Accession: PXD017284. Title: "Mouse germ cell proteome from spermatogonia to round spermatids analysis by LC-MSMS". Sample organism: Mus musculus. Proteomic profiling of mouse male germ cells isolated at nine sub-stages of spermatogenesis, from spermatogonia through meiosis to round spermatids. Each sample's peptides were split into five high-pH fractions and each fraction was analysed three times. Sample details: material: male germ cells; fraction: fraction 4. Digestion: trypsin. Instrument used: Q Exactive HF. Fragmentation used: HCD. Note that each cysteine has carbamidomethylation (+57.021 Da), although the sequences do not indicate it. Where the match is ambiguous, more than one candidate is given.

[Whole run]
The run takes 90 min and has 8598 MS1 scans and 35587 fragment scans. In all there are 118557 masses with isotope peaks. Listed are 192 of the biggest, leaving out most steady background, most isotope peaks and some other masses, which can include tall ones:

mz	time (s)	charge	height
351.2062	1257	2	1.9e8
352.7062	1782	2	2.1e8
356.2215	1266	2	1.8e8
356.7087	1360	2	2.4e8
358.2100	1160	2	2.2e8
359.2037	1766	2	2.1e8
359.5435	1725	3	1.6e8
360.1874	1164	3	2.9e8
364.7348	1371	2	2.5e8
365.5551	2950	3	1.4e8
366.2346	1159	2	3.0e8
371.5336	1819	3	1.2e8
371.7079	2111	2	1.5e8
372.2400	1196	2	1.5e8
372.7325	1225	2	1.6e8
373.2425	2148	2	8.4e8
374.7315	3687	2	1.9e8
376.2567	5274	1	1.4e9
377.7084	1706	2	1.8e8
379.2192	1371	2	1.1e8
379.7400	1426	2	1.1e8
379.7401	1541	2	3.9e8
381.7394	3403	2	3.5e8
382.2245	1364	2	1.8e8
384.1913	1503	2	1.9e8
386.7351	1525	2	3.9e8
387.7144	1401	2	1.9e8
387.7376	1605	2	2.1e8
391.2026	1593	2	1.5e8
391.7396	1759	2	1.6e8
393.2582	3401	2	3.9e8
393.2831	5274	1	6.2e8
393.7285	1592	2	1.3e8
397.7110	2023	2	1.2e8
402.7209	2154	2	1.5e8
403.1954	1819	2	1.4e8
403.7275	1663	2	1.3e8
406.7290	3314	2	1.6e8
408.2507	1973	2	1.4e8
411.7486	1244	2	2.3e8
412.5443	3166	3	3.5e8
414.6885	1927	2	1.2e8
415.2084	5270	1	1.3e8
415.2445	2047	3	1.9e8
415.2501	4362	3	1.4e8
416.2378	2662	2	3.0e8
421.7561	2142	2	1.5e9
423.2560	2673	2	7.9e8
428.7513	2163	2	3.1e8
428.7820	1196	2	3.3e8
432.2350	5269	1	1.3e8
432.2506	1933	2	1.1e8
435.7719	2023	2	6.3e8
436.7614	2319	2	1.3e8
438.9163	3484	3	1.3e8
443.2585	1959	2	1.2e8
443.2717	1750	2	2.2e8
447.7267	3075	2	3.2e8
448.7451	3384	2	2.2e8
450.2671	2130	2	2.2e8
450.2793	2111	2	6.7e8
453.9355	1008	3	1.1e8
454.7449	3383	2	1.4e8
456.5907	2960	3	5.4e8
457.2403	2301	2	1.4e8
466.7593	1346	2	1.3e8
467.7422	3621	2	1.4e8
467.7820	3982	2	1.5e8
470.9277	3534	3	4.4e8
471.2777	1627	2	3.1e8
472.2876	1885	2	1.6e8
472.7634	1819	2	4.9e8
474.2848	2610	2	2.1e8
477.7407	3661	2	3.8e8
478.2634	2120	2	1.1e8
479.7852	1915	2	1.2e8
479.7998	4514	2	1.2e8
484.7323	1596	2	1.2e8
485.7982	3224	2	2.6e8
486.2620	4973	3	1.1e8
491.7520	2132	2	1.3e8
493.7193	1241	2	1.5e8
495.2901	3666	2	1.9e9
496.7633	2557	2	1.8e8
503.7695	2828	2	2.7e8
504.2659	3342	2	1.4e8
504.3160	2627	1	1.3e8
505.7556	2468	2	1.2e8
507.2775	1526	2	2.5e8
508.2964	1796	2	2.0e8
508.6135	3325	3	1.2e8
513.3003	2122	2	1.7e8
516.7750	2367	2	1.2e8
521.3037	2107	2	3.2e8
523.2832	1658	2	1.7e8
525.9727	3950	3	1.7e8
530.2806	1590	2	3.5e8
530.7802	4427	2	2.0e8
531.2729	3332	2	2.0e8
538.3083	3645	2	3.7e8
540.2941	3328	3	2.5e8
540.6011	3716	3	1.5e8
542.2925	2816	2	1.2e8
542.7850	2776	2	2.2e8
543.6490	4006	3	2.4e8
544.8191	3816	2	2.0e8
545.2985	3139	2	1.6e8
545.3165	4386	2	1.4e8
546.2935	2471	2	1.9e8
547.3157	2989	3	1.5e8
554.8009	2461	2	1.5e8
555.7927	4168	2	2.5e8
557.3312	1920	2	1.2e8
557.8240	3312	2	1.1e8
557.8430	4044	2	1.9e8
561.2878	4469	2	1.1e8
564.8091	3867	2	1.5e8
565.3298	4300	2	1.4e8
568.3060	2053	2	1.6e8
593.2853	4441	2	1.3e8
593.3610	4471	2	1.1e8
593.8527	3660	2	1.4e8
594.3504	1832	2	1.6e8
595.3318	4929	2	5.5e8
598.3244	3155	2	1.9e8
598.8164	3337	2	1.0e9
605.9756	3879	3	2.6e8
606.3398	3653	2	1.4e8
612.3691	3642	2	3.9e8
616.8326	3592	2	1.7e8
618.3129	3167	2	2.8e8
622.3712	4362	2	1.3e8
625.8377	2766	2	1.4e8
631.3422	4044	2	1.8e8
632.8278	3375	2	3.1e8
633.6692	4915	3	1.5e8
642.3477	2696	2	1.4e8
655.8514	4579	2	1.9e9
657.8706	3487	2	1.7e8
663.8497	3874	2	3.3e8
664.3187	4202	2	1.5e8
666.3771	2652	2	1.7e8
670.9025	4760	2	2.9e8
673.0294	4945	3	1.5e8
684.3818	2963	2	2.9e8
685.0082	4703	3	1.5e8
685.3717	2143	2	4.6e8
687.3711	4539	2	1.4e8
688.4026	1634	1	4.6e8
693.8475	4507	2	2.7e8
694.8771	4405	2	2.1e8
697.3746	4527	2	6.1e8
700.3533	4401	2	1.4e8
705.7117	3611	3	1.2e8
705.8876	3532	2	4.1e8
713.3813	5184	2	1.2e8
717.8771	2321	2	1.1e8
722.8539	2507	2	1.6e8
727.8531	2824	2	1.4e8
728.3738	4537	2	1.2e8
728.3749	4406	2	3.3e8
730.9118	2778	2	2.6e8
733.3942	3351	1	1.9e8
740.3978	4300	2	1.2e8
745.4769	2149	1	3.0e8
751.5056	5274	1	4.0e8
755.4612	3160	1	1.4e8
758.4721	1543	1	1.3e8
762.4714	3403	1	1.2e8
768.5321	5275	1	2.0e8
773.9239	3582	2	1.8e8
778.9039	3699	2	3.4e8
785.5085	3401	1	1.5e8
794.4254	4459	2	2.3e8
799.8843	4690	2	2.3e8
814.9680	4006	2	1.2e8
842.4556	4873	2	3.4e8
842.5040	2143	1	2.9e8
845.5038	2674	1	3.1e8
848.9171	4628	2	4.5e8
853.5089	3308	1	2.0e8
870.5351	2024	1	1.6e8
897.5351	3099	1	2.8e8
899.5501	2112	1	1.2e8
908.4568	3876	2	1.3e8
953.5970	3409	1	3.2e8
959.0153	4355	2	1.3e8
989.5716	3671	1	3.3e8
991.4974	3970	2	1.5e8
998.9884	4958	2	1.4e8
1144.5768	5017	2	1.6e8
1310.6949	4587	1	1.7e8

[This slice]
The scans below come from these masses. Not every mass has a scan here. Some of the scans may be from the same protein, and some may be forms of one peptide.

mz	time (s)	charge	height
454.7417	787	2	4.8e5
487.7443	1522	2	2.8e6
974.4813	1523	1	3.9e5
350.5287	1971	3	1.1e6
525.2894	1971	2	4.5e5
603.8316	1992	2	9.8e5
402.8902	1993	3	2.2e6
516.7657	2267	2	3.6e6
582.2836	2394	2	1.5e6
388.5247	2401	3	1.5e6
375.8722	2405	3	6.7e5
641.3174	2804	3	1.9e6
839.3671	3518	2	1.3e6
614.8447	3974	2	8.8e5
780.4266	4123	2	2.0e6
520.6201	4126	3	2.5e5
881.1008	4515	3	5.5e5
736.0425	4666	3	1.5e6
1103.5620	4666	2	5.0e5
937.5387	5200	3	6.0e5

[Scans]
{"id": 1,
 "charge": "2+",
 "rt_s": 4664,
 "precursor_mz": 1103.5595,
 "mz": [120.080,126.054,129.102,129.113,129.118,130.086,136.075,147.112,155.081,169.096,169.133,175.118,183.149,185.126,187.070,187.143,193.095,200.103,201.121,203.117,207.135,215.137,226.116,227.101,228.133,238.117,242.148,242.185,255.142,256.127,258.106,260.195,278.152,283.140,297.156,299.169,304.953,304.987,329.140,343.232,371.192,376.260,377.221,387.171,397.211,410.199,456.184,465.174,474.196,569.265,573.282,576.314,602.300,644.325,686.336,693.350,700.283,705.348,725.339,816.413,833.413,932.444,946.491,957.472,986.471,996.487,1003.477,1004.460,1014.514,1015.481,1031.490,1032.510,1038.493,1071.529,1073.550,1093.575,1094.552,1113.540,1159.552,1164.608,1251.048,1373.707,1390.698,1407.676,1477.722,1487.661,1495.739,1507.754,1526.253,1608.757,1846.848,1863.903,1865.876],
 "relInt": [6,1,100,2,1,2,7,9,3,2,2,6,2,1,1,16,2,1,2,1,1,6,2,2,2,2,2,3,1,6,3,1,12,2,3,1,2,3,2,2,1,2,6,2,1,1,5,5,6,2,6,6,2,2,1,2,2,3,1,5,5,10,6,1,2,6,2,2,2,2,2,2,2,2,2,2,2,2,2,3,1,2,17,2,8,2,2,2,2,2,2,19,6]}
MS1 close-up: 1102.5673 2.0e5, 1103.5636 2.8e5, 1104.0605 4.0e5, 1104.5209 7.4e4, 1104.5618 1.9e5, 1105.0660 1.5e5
Peptide call: TLKPGTMSPEAFLQEAQVMK (secure, 99%)
Ion assignments: [(120.080, "Imm-F"), (129.102, "y1-H2O"), (130.086, "y1-NH3"), (147.112, "y1"), (187.143, "a2"), (215.137, "b2"), (238.117, "int. PGT-H2O"), (256.127, "int. PGT"), (278.152, "y2"), (299.169, "int. AQV"), (343.232, "b3"), (371.192, "int. LQE"), (377.221, "y3"), (474.196, "int. PGTMS"), (576.314, "y5"), (705.348, "y6"), (816.413, "b8"), (833.413, "y7"), (932.444, "y17²⁺"), (946.491, "y8"), (996.487, "y18²⁺"), (1093.575, "y9"), (1094.552, "precursor-H2O²⁺"), (1113.540, "b11"), (1164.608, "y10"), (1373.707, "b13"), (1390.698, "y12"), (1477.722, "y13"), (1608.757, "y14"), (1846.848, "y17-NH3"), (1863.903, "y17")]

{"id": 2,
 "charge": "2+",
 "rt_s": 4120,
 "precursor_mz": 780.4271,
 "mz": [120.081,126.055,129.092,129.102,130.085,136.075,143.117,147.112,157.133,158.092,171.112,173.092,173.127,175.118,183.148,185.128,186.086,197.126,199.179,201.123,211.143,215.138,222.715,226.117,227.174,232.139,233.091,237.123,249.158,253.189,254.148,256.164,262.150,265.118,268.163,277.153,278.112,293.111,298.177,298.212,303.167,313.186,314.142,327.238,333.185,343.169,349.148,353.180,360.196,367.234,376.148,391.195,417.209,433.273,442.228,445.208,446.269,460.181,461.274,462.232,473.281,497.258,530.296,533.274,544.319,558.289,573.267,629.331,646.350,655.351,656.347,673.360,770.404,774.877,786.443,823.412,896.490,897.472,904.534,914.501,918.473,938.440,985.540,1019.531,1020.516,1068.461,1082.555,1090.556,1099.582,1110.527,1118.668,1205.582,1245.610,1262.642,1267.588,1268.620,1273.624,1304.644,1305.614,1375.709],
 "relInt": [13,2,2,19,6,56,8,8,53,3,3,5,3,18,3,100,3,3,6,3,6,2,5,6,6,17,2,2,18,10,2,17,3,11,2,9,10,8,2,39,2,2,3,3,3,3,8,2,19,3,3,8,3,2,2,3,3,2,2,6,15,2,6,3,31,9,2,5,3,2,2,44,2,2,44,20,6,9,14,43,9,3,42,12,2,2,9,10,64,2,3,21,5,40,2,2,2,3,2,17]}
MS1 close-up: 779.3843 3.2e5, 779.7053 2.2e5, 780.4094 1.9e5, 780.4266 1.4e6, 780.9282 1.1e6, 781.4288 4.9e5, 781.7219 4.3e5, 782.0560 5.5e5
Peptide call: ALLYNAQLEALQGR (secure, 99%)
Ion assignments: [(136.075, "Imm-Y"), (157.133, "a2"), (158.092, "y1-NH3"), (175.118, "y1"), (185.128, "b2"), (186.086, "int. NA"), (199.179, "int. LL-CO"), (227.174, "int. LL"), (232.139, "y2"), (249.158, "int. LY-CO"), (277.153, "int. LY"), (278.112, "int. YN"), (298.212, "b3"), (313.186, "int. AQL"), (314.142, "int. NAQ"), (343.169, "y3-NH3"), (349.148, "int. YNA"), (360.196, "y3"), (391.195, "int. LYN"), (442.228, "int. AQLE"), (461.274, "b4"), (462.232, "int. LYNA"), (473.281, "y4"), (544.319, "y5"), (558.289, "b5-NH3"), (629.331, "b6-NH3"), (646.350, "b6"), (655.351, "y6-H2O"), (673.360, "y6"), (786.443, "y7"), (896.490, "y8-H2O"), (897.472, "y8-NH3"), (914.501, "y8"), (985.540, "y9"), (1082.555, "y10-NH3"), (1099.582, "y10"), (1245.610, "y11-NH3"), (1262.642, "y11")]

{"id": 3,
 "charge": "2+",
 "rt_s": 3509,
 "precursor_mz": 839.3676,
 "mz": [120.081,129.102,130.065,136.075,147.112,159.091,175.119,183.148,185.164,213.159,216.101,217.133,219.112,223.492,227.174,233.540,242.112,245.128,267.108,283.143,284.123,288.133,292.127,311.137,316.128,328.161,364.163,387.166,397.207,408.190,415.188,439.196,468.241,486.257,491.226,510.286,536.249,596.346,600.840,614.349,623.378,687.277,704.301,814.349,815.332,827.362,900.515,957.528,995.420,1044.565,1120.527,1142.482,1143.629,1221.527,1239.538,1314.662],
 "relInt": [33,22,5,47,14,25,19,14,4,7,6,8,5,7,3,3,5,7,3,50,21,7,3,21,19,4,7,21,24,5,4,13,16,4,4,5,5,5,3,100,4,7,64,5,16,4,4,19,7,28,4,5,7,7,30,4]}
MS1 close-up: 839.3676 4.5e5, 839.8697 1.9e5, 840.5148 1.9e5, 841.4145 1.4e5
Peptide call: YFQPFYQPNECGK (secure, 99%)
Ion assignments: [(120.081, "Imm-F"), (129.102, "y1-H2O"), (136.075, "Imm-Y"), (147.112, "y1"), (217.133, "int. PF-CO"), (245.128, "int. PF"), (283.143, "a2"), (292.127, "int. YQ"), (311.137, "b2"), (364.163, "y3"), (408.190, "int. PFY"), (439.196, "b3"), (536.249, "b4"), (687.277, "y6-NH3"), (704.301, "y6"), (814.349, "y7-H2O"), (815.332, "y7-NH3"), (995.420, "y8"), (1142.482, "y9"), (1221.527, "y10-H2O"), (1239.538, "y10")]
Probably mixed in: WEAFVSGPLAETNKK, 2+, precursor 838.93. Ions: b2 316.128, b3 387.166, y8 900.515, y9 957.528, y10 1044.565, y11 1143.629

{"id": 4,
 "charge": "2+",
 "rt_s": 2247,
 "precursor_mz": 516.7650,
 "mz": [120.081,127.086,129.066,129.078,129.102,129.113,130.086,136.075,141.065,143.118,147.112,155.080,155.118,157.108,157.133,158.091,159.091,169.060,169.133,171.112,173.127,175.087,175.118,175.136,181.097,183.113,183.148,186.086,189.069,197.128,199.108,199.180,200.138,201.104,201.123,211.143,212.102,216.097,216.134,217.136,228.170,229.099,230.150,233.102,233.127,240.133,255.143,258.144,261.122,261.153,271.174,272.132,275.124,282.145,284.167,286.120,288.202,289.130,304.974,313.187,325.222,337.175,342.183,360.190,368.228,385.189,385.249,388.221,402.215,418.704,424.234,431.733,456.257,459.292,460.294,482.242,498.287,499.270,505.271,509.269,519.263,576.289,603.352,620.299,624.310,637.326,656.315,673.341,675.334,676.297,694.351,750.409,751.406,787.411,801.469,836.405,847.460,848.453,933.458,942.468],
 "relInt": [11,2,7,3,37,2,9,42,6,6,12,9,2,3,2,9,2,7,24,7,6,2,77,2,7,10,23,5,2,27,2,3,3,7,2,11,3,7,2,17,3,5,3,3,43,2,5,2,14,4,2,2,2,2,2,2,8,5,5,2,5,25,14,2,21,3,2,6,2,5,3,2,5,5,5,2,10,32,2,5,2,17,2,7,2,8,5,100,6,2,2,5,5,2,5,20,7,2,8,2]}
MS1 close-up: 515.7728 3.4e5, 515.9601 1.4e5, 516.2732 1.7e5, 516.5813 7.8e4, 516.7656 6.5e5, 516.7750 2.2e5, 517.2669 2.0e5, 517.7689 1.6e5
Peptide call: VPYPGMVNR (secure, 99%)
Ion assignments: [(127.086, "int. PG-CO"), (129.113, "Imm-R"), (136.075, "Imm-Y"), (155.080, "int. PG"), (157.108, "y1-H2O"), (158.091, "y1-NH3"), (169.133, "a2"), (175.118, "y1"), (189.069, "int. GM"), (197.128, "b2"), (233.127, "int. PY-CO"), (261.122, "int. PY"), (272.132, "y2-NH3"), (286.120, "int. PGM"), (337.175, "y6²⁺"), (342.183, "b3-H2O"), (360.190, "b3"), (385.189, "int. PGMV"), (418.704, "y7²⁺"), (519.263, "y4"), (576.289, "y5"), (656.315, "y6-NH3"), (673.341, "y6"), (836.405, "y7"), (933.458, "y8")]

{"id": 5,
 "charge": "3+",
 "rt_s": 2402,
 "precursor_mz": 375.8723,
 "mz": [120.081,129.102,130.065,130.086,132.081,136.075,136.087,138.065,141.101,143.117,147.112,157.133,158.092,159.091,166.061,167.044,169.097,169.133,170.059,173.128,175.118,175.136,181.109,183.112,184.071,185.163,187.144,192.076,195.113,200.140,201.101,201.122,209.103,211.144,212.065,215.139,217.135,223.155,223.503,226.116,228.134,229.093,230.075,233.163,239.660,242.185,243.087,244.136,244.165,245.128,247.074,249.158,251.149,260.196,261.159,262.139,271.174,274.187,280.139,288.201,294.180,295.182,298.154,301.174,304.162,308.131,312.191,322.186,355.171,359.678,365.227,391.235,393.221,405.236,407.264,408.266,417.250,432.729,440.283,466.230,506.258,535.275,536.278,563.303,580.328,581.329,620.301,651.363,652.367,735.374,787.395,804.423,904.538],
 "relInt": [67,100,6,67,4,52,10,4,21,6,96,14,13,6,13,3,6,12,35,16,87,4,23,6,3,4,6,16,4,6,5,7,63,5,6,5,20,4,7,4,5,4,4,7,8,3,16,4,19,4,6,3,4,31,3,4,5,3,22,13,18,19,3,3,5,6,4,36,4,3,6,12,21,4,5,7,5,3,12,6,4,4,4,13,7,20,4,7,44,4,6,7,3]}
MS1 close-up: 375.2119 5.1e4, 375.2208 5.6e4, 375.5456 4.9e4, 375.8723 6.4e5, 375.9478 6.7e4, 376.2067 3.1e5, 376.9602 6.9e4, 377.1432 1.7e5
Peptide call: LAHALNDMIK (secure, 99%)
Ion assignments: [(129.102, "y1-H2O"), (130.086, "y1-NH3"), (147.112, "y1"), (157.133, "a2"), (242.185, "y2-H2O"), (260.196, "y2"), (280.139, "int. AHA"), (322.186, "b3"), (359.678, "b7-NH3²⁺"), (365.227, "a4"), (391.235, "y3"), (393.221, "b4"), (506.258, "y4"), (563.303, "precursor²⁺"), (620.301, "y5"), (735.374, "b7"), (787.395, "y7-NH3"), (804.423, "y7")]

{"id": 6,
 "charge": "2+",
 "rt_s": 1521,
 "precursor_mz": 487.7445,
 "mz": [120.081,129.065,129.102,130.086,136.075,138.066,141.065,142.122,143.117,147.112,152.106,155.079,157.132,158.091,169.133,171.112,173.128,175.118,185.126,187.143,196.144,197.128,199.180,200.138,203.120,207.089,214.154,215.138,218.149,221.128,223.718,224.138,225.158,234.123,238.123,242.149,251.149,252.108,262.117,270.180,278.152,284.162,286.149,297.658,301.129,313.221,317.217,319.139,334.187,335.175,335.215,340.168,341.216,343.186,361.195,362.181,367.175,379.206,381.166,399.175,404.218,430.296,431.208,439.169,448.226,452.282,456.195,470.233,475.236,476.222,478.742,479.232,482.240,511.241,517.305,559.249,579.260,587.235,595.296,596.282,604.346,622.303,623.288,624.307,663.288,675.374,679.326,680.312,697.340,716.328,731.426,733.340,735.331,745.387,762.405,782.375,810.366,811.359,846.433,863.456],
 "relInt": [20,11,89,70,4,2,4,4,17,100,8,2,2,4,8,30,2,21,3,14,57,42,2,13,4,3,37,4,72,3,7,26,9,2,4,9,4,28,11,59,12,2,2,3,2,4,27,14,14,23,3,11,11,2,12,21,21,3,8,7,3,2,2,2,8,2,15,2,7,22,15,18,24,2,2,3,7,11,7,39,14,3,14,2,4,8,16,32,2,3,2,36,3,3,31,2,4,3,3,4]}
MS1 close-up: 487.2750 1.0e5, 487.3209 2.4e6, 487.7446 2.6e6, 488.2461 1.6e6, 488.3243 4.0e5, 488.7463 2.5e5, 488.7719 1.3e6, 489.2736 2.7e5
Peptide call: QLHNFGMK (secure, 99%)
Ion assignments: [(120.081, "Imm-F"), (129.102, "y1-H2O"), (130.086, "y1-NH3"), (147.112, "y1"), (214.154, "a2"), (224.138, "b2-H2O"), (234.123, "int. NF-CO"), (238.123, "b4-H2O²⁺"), (242.149, "b2"), (251.149, "int. LH"), (252.108, "int. HN"), (262.117, "int. NF"), (278.152, "y2"), (319.139, "int. NFG"), (335.175, "y3"), (340.168, "b6-H2O²⁺"), (361.195, "b3-H2O"), (362.181, "b3-NH3"), (367.175, "y6²⁺"), (379.206, "b3"), (399.175, "int. HNF"), (456.195, "int. HNFG"), (475.236, "b4-H2O"), (476.222, "b4-NH3"), (478.742, "precursor-H2O²⁺"), (479.232, "precursor-NH3²⁺"), (482.240, "y4"), (579.260, "y5-NH3"), (596.282, "y5"), (622.303, "b5-H2O"), (623.288, "b5-NH3"), (679.326, "b6-H2O"), (680.312, "b6-NH3"), (697.340, "b6"), (733.340, "y6"), (810.366, "b7-H2O"), (811.359, "b7-NH3"), (846.433, "y7")]

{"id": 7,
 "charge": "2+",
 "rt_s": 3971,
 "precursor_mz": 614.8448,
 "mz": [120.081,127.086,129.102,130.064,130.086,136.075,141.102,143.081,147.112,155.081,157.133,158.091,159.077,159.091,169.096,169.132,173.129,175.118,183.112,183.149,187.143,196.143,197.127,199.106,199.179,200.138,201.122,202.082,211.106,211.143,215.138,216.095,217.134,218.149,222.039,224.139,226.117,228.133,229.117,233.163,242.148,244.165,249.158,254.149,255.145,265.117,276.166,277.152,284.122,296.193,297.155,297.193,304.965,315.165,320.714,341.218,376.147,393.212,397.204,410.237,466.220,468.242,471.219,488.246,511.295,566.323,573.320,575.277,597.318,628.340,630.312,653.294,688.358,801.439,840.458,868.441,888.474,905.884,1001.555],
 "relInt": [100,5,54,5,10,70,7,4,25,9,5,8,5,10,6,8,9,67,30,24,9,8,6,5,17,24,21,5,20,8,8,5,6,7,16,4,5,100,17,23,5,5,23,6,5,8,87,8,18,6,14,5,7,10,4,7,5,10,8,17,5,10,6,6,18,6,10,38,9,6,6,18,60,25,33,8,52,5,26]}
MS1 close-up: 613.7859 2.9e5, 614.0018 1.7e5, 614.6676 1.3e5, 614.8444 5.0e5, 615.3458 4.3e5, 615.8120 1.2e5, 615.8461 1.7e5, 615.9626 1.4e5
Peptide call: INLSILSPDTR (secure, 99%)
Ion assignments: [(158.091, "y1-NH3"), (175.118, "y1"), (200.138, "a2"), (211.106, "b2-NH3"), (228.133, "b2"), (276.166, "y2"), (297.155, "int. NLS-H2O"), (315.165, "int. NLS"), (341.218, "b3"), (410.237, "b4-H2O"), (471.219, "y4-NH3"), (488.246, "y4"), (575.277, "y5"), (688.358, "y6"), (801.439, "y7"), (888.474, "y8"), (1001.555, "y9")]

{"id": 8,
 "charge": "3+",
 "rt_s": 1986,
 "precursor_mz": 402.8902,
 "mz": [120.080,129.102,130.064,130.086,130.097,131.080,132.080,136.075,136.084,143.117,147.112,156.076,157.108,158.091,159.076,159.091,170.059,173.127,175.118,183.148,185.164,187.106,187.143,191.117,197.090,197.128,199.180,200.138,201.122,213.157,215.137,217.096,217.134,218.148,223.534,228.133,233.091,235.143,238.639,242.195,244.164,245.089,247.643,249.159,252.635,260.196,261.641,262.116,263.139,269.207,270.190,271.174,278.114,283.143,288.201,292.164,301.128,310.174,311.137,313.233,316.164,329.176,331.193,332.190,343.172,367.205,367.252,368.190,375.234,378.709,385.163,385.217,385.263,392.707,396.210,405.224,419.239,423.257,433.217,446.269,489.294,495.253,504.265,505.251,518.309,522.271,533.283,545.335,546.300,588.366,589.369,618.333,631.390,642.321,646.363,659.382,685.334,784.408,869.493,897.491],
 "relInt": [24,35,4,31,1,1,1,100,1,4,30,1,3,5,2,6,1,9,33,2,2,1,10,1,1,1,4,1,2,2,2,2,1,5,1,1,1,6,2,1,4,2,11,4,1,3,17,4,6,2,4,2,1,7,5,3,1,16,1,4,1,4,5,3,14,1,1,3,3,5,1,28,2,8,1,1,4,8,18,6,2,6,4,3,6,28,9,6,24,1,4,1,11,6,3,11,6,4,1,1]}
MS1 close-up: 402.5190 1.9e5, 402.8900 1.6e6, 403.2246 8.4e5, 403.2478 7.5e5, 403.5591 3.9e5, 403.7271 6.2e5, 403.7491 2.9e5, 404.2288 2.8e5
Peptide call: RLN(deam)HYVLYK (probable, 90%)
Ion assignments: [(129.102, "y1-H2O"), (130.086, "y1-NH3"), (136.075, "Imm-Y"), (147.112, "y1"), (185.164, "int. VL-CO"), (213.157, "int. VL"), (235.143, "int. YV-CO"), (242.195, "a2"), (252.635, "b4-H2O²⁺"), (261.641, "b4²⁺"), (263.139, "int. YV"), (270.190, "b2"), (292.164, "y2-H2O"), (301.128, "int. HY"), (310.174, "y2"), (343.172, "b5²⁺"), (367.205, "b3-H2O"), (368.190, "b3-NH3"), (385.217, "b3"), (392.707, "b6²⁺"), (423.257, "y3"), (504.265, "b4-H2O"), (505.251, "b4-NH3"), (522.271, "b4"), (685.334, "b5"), (784.408, "b6"), (869.493, "a7"), (897.491, "b7")]

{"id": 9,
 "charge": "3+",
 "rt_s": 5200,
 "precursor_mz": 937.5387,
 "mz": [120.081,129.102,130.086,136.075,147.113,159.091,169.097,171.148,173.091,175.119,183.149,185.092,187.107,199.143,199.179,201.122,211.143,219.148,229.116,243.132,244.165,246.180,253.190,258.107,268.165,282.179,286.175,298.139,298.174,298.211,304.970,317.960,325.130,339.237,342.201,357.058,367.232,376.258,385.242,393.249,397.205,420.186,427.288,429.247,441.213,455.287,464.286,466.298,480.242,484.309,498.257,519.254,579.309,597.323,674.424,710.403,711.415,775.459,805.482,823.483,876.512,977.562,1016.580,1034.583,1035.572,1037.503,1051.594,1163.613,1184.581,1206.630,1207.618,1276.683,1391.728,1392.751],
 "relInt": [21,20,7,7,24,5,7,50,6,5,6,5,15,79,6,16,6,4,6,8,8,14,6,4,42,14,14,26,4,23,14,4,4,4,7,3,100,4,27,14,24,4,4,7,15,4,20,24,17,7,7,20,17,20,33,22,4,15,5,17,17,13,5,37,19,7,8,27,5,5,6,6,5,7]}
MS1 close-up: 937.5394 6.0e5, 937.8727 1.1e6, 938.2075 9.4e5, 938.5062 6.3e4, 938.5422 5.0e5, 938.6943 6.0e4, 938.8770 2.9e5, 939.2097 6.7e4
Peptide call: VVVSVPAEVTVILLDIEGTTTPIAFVK (secure, 99%)
Ion assignments: [(120.081, "Imm-F"), (129.102, "y1-H2O"), (130.086, "y1-NH3"), (147.113, "y1"), (169.097, "int. PA"), (171.148, "a2"), (183.149, "int. PI-CO"), (187.107, "int. VS"), (199.143, "b2"), (201.122, "int. VT"), (211.143, "int. PI"), (229.116, "int. EV"), (243.132, "int. IE"), (246.180, "y2"), (268.165, "int. VPA"), (282.179, "int. PIA"), (286.175, "int. VVS"), (298.139, "int. PAE"), (298.211, "b3"), (342.201, "int. LLD"), (367.232, "b4-H2O"), (385.242, "b4"), (393.249, "y3"), (397.205, "int. VPAE"), (427.288, "int. TVIL"), (429.247, "int. PIAF"), (455.287, "int. ILLD"), (464.286, "y4"), (466.298, "b5-H2O"), (484.309, "b5"), (498.257, "int. PAEVT"), (597.323, "int. PAEVTV"), (674.424, "y6"), (775.459, "y7"), (876.512, "y8"), (977.562, "y9"), (1016.580, "y10-H2O"), (1034.583, "y10"), (1163.613, "y11"), (1391.728, "y13")]

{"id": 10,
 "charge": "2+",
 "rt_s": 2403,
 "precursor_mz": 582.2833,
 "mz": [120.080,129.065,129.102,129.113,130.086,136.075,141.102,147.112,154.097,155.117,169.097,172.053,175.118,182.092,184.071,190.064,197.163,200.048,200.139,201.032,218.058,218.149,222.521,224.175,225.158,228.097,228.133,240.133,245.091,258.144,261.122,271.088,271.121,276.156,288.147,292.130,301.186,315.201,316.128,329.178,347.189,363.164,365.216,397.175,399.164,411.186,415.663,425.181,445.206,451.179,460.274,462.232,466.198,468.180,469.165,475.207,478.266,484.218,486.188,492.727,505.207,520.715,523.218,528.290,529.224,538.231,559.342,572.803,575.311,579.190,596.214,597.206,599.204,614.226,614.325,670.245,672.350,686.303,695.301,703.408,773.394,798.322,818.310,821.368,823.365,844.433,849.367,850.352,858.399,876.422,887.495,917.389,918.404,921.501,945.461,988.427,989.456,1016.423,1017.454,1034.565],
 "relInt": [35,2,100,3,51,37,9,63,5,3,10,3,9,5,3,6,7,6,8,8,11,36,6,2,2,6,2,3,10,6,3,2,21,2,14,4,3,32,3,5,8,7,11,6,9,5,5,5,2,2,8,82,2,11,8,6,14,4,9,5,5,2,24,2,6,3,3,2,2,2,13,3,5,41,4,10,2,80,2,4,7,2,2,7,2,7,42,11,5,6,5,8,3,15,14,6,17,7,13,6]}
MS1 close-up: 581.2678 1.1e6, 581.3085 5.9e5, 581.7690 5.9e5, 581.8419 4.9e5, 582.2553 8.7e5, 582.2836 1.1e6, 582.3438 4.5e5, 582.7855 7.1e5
Peptide call: MRPWDYPAK (secure, 99%)
Ion assignments: [(129.102, "y1-H2O"), (129.113, "Imm-R"), (130.086, "y1-NH3"), (136.075, "Imm-Y"), (147.112, "y1"), (200.139, "y2-H2O"), (218.149, "y2"), (271.121, "b2-NH3"), (288.147, "b2"), (315.201, "y3"), (399.164, "int. PWD"), (478.266, "y4"), (686.303, "b5"), (821.368, "a6"), (849.367, "b6"), (876.422, "y7"), (989.456, "a8"), (1017.454, "b8")]
Probably mixed in: KLAYQVLAEK, 2+, precursor 581.84. Ions: y2 276.156, y3 347.189, y4 460.274, y5 559.342, b6 703.408, y8 921.501

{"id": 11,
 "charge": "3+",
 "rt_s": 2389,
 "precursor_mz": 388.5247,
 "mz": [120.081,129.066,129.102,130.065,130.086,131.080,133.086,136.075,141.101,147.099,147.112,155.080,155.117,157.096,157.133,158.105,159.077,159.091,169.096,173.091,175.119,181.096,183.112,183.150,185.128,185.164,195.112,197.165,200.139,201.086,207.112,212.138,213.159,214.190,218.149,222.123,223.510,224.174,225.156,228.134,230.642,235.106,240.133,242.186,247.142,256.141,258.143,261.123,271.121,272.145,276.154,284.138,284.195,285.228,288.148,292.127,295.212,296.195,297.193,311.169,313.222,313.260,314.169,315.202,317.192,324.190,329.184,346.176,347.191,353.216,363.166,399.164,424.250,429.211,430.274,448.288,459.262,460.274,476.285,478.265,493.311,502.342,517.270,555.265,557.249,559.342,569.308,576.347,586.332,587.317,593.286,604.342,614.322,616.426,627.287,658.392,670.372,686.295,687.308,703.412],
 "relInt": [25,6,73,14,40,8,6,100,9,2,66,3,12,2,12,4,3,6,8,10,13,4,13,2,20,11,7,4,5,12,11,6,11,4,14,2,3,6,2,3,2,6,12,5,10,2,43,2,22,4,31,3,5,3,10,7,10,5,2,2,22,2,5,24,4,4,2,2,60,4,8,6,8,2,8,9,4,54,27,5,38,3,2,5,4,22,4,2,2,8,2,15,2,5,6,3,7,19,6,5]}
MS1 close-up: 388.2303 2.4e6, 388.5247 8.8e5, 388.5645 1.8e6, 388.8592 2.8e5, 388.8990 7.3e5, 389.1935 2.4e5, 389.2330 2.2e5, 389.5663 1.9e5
The same neutral mass as scan 10, in a different charge state and at about the same time. Recurring here: scan 10's b2, y1, y2, y3 and y4.
Peptide call: MRPWDYPAK (secure, 99%)
Ion assignments: [(129.102, "y1-H2O"), (130.086, "y1-NH3"), (136.075, "Imm-Y"), (147.112, "y1"), (158.105, "y3²⁺"), (159.091, "Imm-W"), (200.139, "y2-H2O"), (218.149, "y2"), (271.121, "b2-NH3"), (288.148, "b2"), (297.193, "y3-H2O"), (315.202, "y3"), (399.164, "int. PWD"), (478.265, "y4"), (555.265, "int. RPWD"), (593.286, "y5")]
Probably mixed in: KLAYQVLAEK, 3+, precursor 388.23. Ions: b2 242.186, y2 276.154, b3 313.222, y3 347.191, y4 460.274, b4 476.285, y5 559.342, b5 604.342, b6 703.412

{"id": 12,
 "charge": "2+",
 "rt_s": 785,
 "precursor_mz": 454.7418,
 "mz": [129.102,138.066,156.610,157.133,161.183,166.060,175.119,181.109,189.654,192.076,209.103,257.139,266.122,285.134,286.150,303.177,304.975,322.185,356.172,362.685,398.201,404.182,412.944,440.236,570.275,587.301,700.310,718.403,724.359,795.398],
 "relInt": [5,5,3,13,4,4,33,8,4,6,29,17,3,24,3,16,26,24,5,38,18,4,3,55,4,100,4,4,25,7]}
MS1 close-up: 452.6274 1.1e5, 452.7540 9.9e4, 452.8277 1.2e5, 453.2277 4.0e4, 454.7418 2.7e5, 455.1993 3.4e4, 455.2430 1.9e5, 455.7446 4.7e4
Peptide call: IAHFHQR (secure, 99%)
Ion assignments: [(157.133, "a2"), (175.119, "y1"), (181.109, "int. AH-CO"), (209.103, "int. AH"), (257.139, "int. HF-CO"), (266.122, "int. HQ"), (285.134, "int. HF"), (286.150, "y2-NH3"), (303.177, "y2"), (322.185, "b3"), (356.172, "int. AHF"), (362.685, "y5²⁺"), (398.201, "y6²⁺"), (440.236, "y3"), (570.275, "y4-NH3"), (587.301, "y4"), (724.359, "y5"), (795.398, "y6")]

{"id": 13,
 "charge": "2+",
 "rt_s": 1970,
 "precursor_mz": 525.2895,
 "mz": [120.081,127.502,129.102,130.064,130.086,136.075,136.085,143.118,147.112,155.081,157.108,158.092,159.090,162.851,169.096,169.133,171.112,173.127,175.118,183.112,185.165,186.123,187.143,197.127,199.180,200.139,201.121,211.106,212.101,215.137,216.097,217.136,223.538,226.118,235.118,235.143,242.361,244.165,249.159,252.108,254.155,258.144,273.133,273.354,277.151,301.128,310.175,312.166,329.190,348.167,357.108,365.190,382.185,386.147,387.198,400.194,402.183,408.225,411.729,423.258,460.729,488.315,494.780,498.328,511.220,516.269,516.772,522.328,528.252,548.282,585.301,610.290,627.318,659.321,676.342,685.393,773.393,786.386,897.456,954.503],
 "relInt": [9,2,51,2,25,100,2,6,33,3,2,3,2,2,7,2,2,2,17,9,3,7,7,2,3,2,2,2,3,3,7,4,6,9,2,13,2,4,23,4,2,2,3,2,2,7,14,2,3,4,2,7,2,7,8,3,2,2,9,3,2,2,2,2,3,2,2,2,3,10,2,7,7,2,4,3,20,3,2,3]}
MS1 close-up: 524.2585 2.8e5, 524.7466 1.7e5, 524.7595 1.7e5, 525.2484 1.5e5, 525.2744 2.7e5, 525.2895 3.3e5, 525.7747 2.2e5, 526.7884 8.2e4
Against scan 8, the neutral mass is about 157.08 Da lighter. Recurring here: that scan's y1, y2 and y3. Shifted by that mass: that scan's b4 to 365.190 (b3 here), b5 to 528.252 (b4 here), b6 to 627.318 (b5 here).
Peptide call: LNHYVLYK (secure, 99%)
Ion assignments: [(129.102, "y1-H2O"), (130.086, "y1-NH3"), (136.075, "Imm-Y"), (147.112, "y1"), (200.139, "a2"), (211.106, "b2-NH3"), (252.108, "int. NH"), (273.133, "int. HY-CO"), (301.128, "int. HY"), (310.175, "y2"), (348.167, "b3-NH3"), (365.190, "b3"), (400.194, "int. HYV"), (411.729, "y6²⁺"), (423.258, "y3"), (511.220, "b4-NH3"), (516.772, "precursor-NH3²⁺"), (522.328, "y4"), (528.252, "b4"), (610.290, "b5-NH3"), (627.318, "b5"), (685.393, "y5")]

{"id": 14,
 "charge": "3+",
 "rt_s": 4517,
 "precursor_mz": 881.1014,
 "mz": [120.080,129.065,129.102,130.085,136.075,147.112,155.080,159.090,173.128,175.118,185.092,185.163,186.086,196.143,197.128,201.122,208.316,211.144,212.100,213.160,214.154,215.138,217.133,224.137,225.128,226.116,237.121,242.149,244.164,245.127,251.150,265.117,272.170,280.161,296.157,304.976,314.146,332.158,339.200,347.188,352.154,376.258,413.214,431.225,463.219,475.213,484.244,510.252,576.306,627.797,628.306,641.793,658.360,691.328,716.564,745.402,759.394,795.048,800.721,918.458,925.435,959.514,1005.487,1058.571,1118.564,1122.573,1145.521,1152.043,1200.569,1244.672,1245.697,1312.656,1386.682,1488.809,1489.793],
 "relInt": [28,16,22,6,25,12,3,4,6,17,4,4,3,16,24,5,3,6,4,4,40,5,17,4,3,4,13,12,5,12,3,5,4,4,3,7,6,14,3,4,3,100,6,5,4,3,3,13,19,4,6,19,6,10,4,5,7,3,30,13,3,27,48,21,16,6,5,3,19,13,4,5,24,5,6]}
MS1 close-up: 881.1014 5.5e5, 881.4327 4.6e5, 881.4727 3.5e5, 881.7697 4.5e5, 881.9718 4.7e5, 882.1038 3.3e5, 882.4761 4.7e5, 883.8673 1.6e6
Peptide call: QIPPTVDGMLGGYGHISNIDLNSSR (probable, 90%)
Ion assignments: [(136.075, "Imm-Y"), (175.118, "y1"), (214.154, "a2"), (224.137, "b2-H2O"), (225.128, "b2-NH3"), (242.149, "b2"), (245.127, "y2-NH3"), (296.157, "int. PPT"), (332.158, "y3-NH3"), (339.200, "b3"), (463.219, "y4"), (510.252, "int. PPTVD"), (576.306, "y5"), (628.306, "y11²⁺"), (691.328, "y6"), (800.721, "y23³⁺"), (918.458, "y8"), (1005.487, "y9"), (1118.564, "y10"), (1152.043, "y22²⁺"), (1200.569, "y23²⁺"), (1312.656, "y12"), (1386.682, "b14")]

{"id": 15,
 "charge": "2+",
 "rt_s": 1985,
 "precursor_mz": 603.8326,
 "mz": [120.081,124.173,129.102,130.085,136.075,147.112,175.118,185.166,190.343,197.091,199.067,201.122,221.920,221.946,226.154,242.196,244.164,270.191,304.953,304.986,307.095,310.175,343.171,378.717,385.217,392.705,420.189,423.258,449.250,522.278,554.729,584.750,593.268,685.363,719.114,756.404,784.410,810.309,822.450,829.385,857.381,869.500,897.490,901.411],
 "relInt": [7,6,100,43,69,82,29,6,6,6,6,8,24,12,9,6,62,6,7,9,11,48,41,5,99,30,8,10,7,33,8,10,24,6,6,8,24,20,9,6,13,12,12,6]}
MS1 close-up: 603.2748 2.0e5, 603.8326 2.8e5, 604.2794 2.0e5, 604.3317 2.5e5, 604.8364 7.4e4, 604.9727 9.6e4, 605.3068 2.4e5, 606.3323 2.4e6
Same neutral mass as scan 8, in a different charge state and at about the same time. Recurring here: scan 8's b4, b5²⁺, b6, b6²⁺, b7, y1, y2 and y3.
Peptide call: RLN(deam)HYVLYK (secure, 99%)
Ion assignments: [(129.102, "y1-H2O"), (130.085, "y1-NH3"), (136.075, "Imm-Y"), (147.112, "y1"), (242.196, "a2"), (270.191, "b2"), (310.175, "y2"), (343.171, "b5²⁺"), (385.217, "b3"), (392.705, "b6²⁺"), (423.258, "y3"), (449.250, "b7²⁺"), (522.278, "b4"), (784.410, "b6"), (822.450, "y6"), (869.500, "a7"), (897.490, "b7")]

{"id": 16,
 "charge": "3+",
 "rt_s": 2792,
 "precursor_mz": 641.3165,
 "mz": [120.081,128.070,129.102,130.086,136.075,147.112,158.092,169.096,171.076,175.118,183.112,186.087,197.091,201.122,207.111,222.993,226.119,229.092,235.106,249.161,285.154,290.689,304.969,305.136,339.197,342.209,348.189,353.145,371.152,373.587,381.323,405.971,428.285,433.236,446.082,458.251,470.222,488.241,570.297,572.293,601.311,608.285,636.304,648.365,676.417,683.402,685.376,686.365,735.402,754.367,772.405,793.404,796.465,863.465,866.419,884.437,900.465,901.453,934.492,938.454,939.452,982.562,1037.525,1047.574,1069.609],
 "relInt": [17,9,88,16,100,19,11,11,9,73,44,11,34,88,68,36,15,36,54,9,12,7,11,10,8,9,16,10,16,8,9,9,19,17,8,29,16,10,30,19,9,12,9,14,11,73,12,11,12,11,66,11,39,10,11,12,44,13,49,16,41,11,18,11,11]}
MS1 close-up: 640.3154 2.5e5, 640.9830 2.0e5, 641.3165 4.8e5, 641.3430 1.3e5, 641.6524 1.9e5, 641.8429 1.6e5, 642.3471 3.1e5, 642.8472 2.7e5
Peptide call: EVGQHGLYHQSLNPWR with an M+1 precursor (secure, 99%)
Ion assignments: [(136.075, "Imm-Y"), (158.092, "y1-NH3"), (175.118, "y1"), (201.122, "a2"), (285.154, "int. VGQ"), (458.251, "y3"), (572.293, "y4"), (685.376, "y5"), (772.405, "y6"), (866.419, "b8-H2O"), (900.465, "y7"), (1037.525, "y8")]

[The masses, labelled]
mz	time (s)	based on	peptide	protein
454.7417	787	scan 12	IAHFHQR	Gcat
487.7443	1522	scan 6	QLHNFGMK	Kdm1b
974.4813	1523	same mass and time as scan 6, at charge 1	QLHNFGMK	Kdm1b
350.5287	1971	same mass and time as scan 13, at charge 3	LNHYVLYK	Psmd3
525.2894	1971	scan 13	LNHYVLYK	Psmd3
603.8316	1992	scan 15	RLN(deam)HYVLYK	Psmd3
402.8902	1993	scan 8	RLN(deam)HYVLYK	Psmd3
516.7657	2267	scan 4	VPYPGMVNR	Src (or a close relative)
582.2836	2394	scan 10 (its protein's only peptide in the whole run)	MRPWDYPAK	Mrps34 (rests on one peptide)
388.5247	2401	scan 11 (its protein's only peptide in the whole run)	MRPWDYPAK	Mrps34 (rests on one peptide)
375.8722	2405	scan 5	LAHALNDMIK	Pex1
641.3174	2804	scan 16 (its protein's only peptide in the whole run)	EVGQHGLYHQSLNPWR with an M+1 precursor	Tex19.1 (rests on one peptide)
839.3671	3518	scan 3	YFQPFYQPNECGK	Kdm1b
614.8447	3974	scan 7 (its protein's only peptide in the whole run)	INLSILSPDTR	Dhx34 (rests on one peptide)
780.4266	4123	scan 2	ALLYNAQLEALQGR	Pex1
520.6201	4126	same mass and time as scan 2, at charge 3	ALLYNAQLEALQGR	Pex1
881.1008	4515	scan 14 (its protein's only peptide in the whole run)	QIPPTVDGMLGGYGHISNIDLNSSR	Ntmt1 (rests on one peptide)
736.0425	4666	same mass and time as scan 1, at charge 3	TLKPGTMSPEAFLQEAQVMK	Src
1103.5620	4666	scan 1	TLKPGTMSPEAFLQEAQVMK	Src
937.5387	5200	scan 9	VVVSVPAEVTVILLDIEGTTTPIAFVK	Enoph1

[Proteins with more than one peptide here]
- Scans 1 and 4: 2 peptides of Proto-oncogene tyrosine-protein kinase Src (Src, P05480). These scans cover residues 298-317 and 463-471 of its 535 residues. 1 of the peptides could also come from a close relative.
- Scans 2 and 5: 2 peptides of Peroxisomal ATPase PEX1 (Pex1, Q5BL07). These scans cover residues 689-698 and 1050-1063 of its 1284 residues.
- Scans 3 and 6: 2 peptides of Lysine-specific histone demethylase 1B (Kdm1b, Q8CIG3). These scans cover residues 274-286 and 406-413 of its 826 residues.
- Scans 8, 13 and 15: 2 peptides of 26S proteasome non-ATPase regulatory subunit 3 (Psmd3, P14685). These scans cover residues 103-111 of its 530 residues.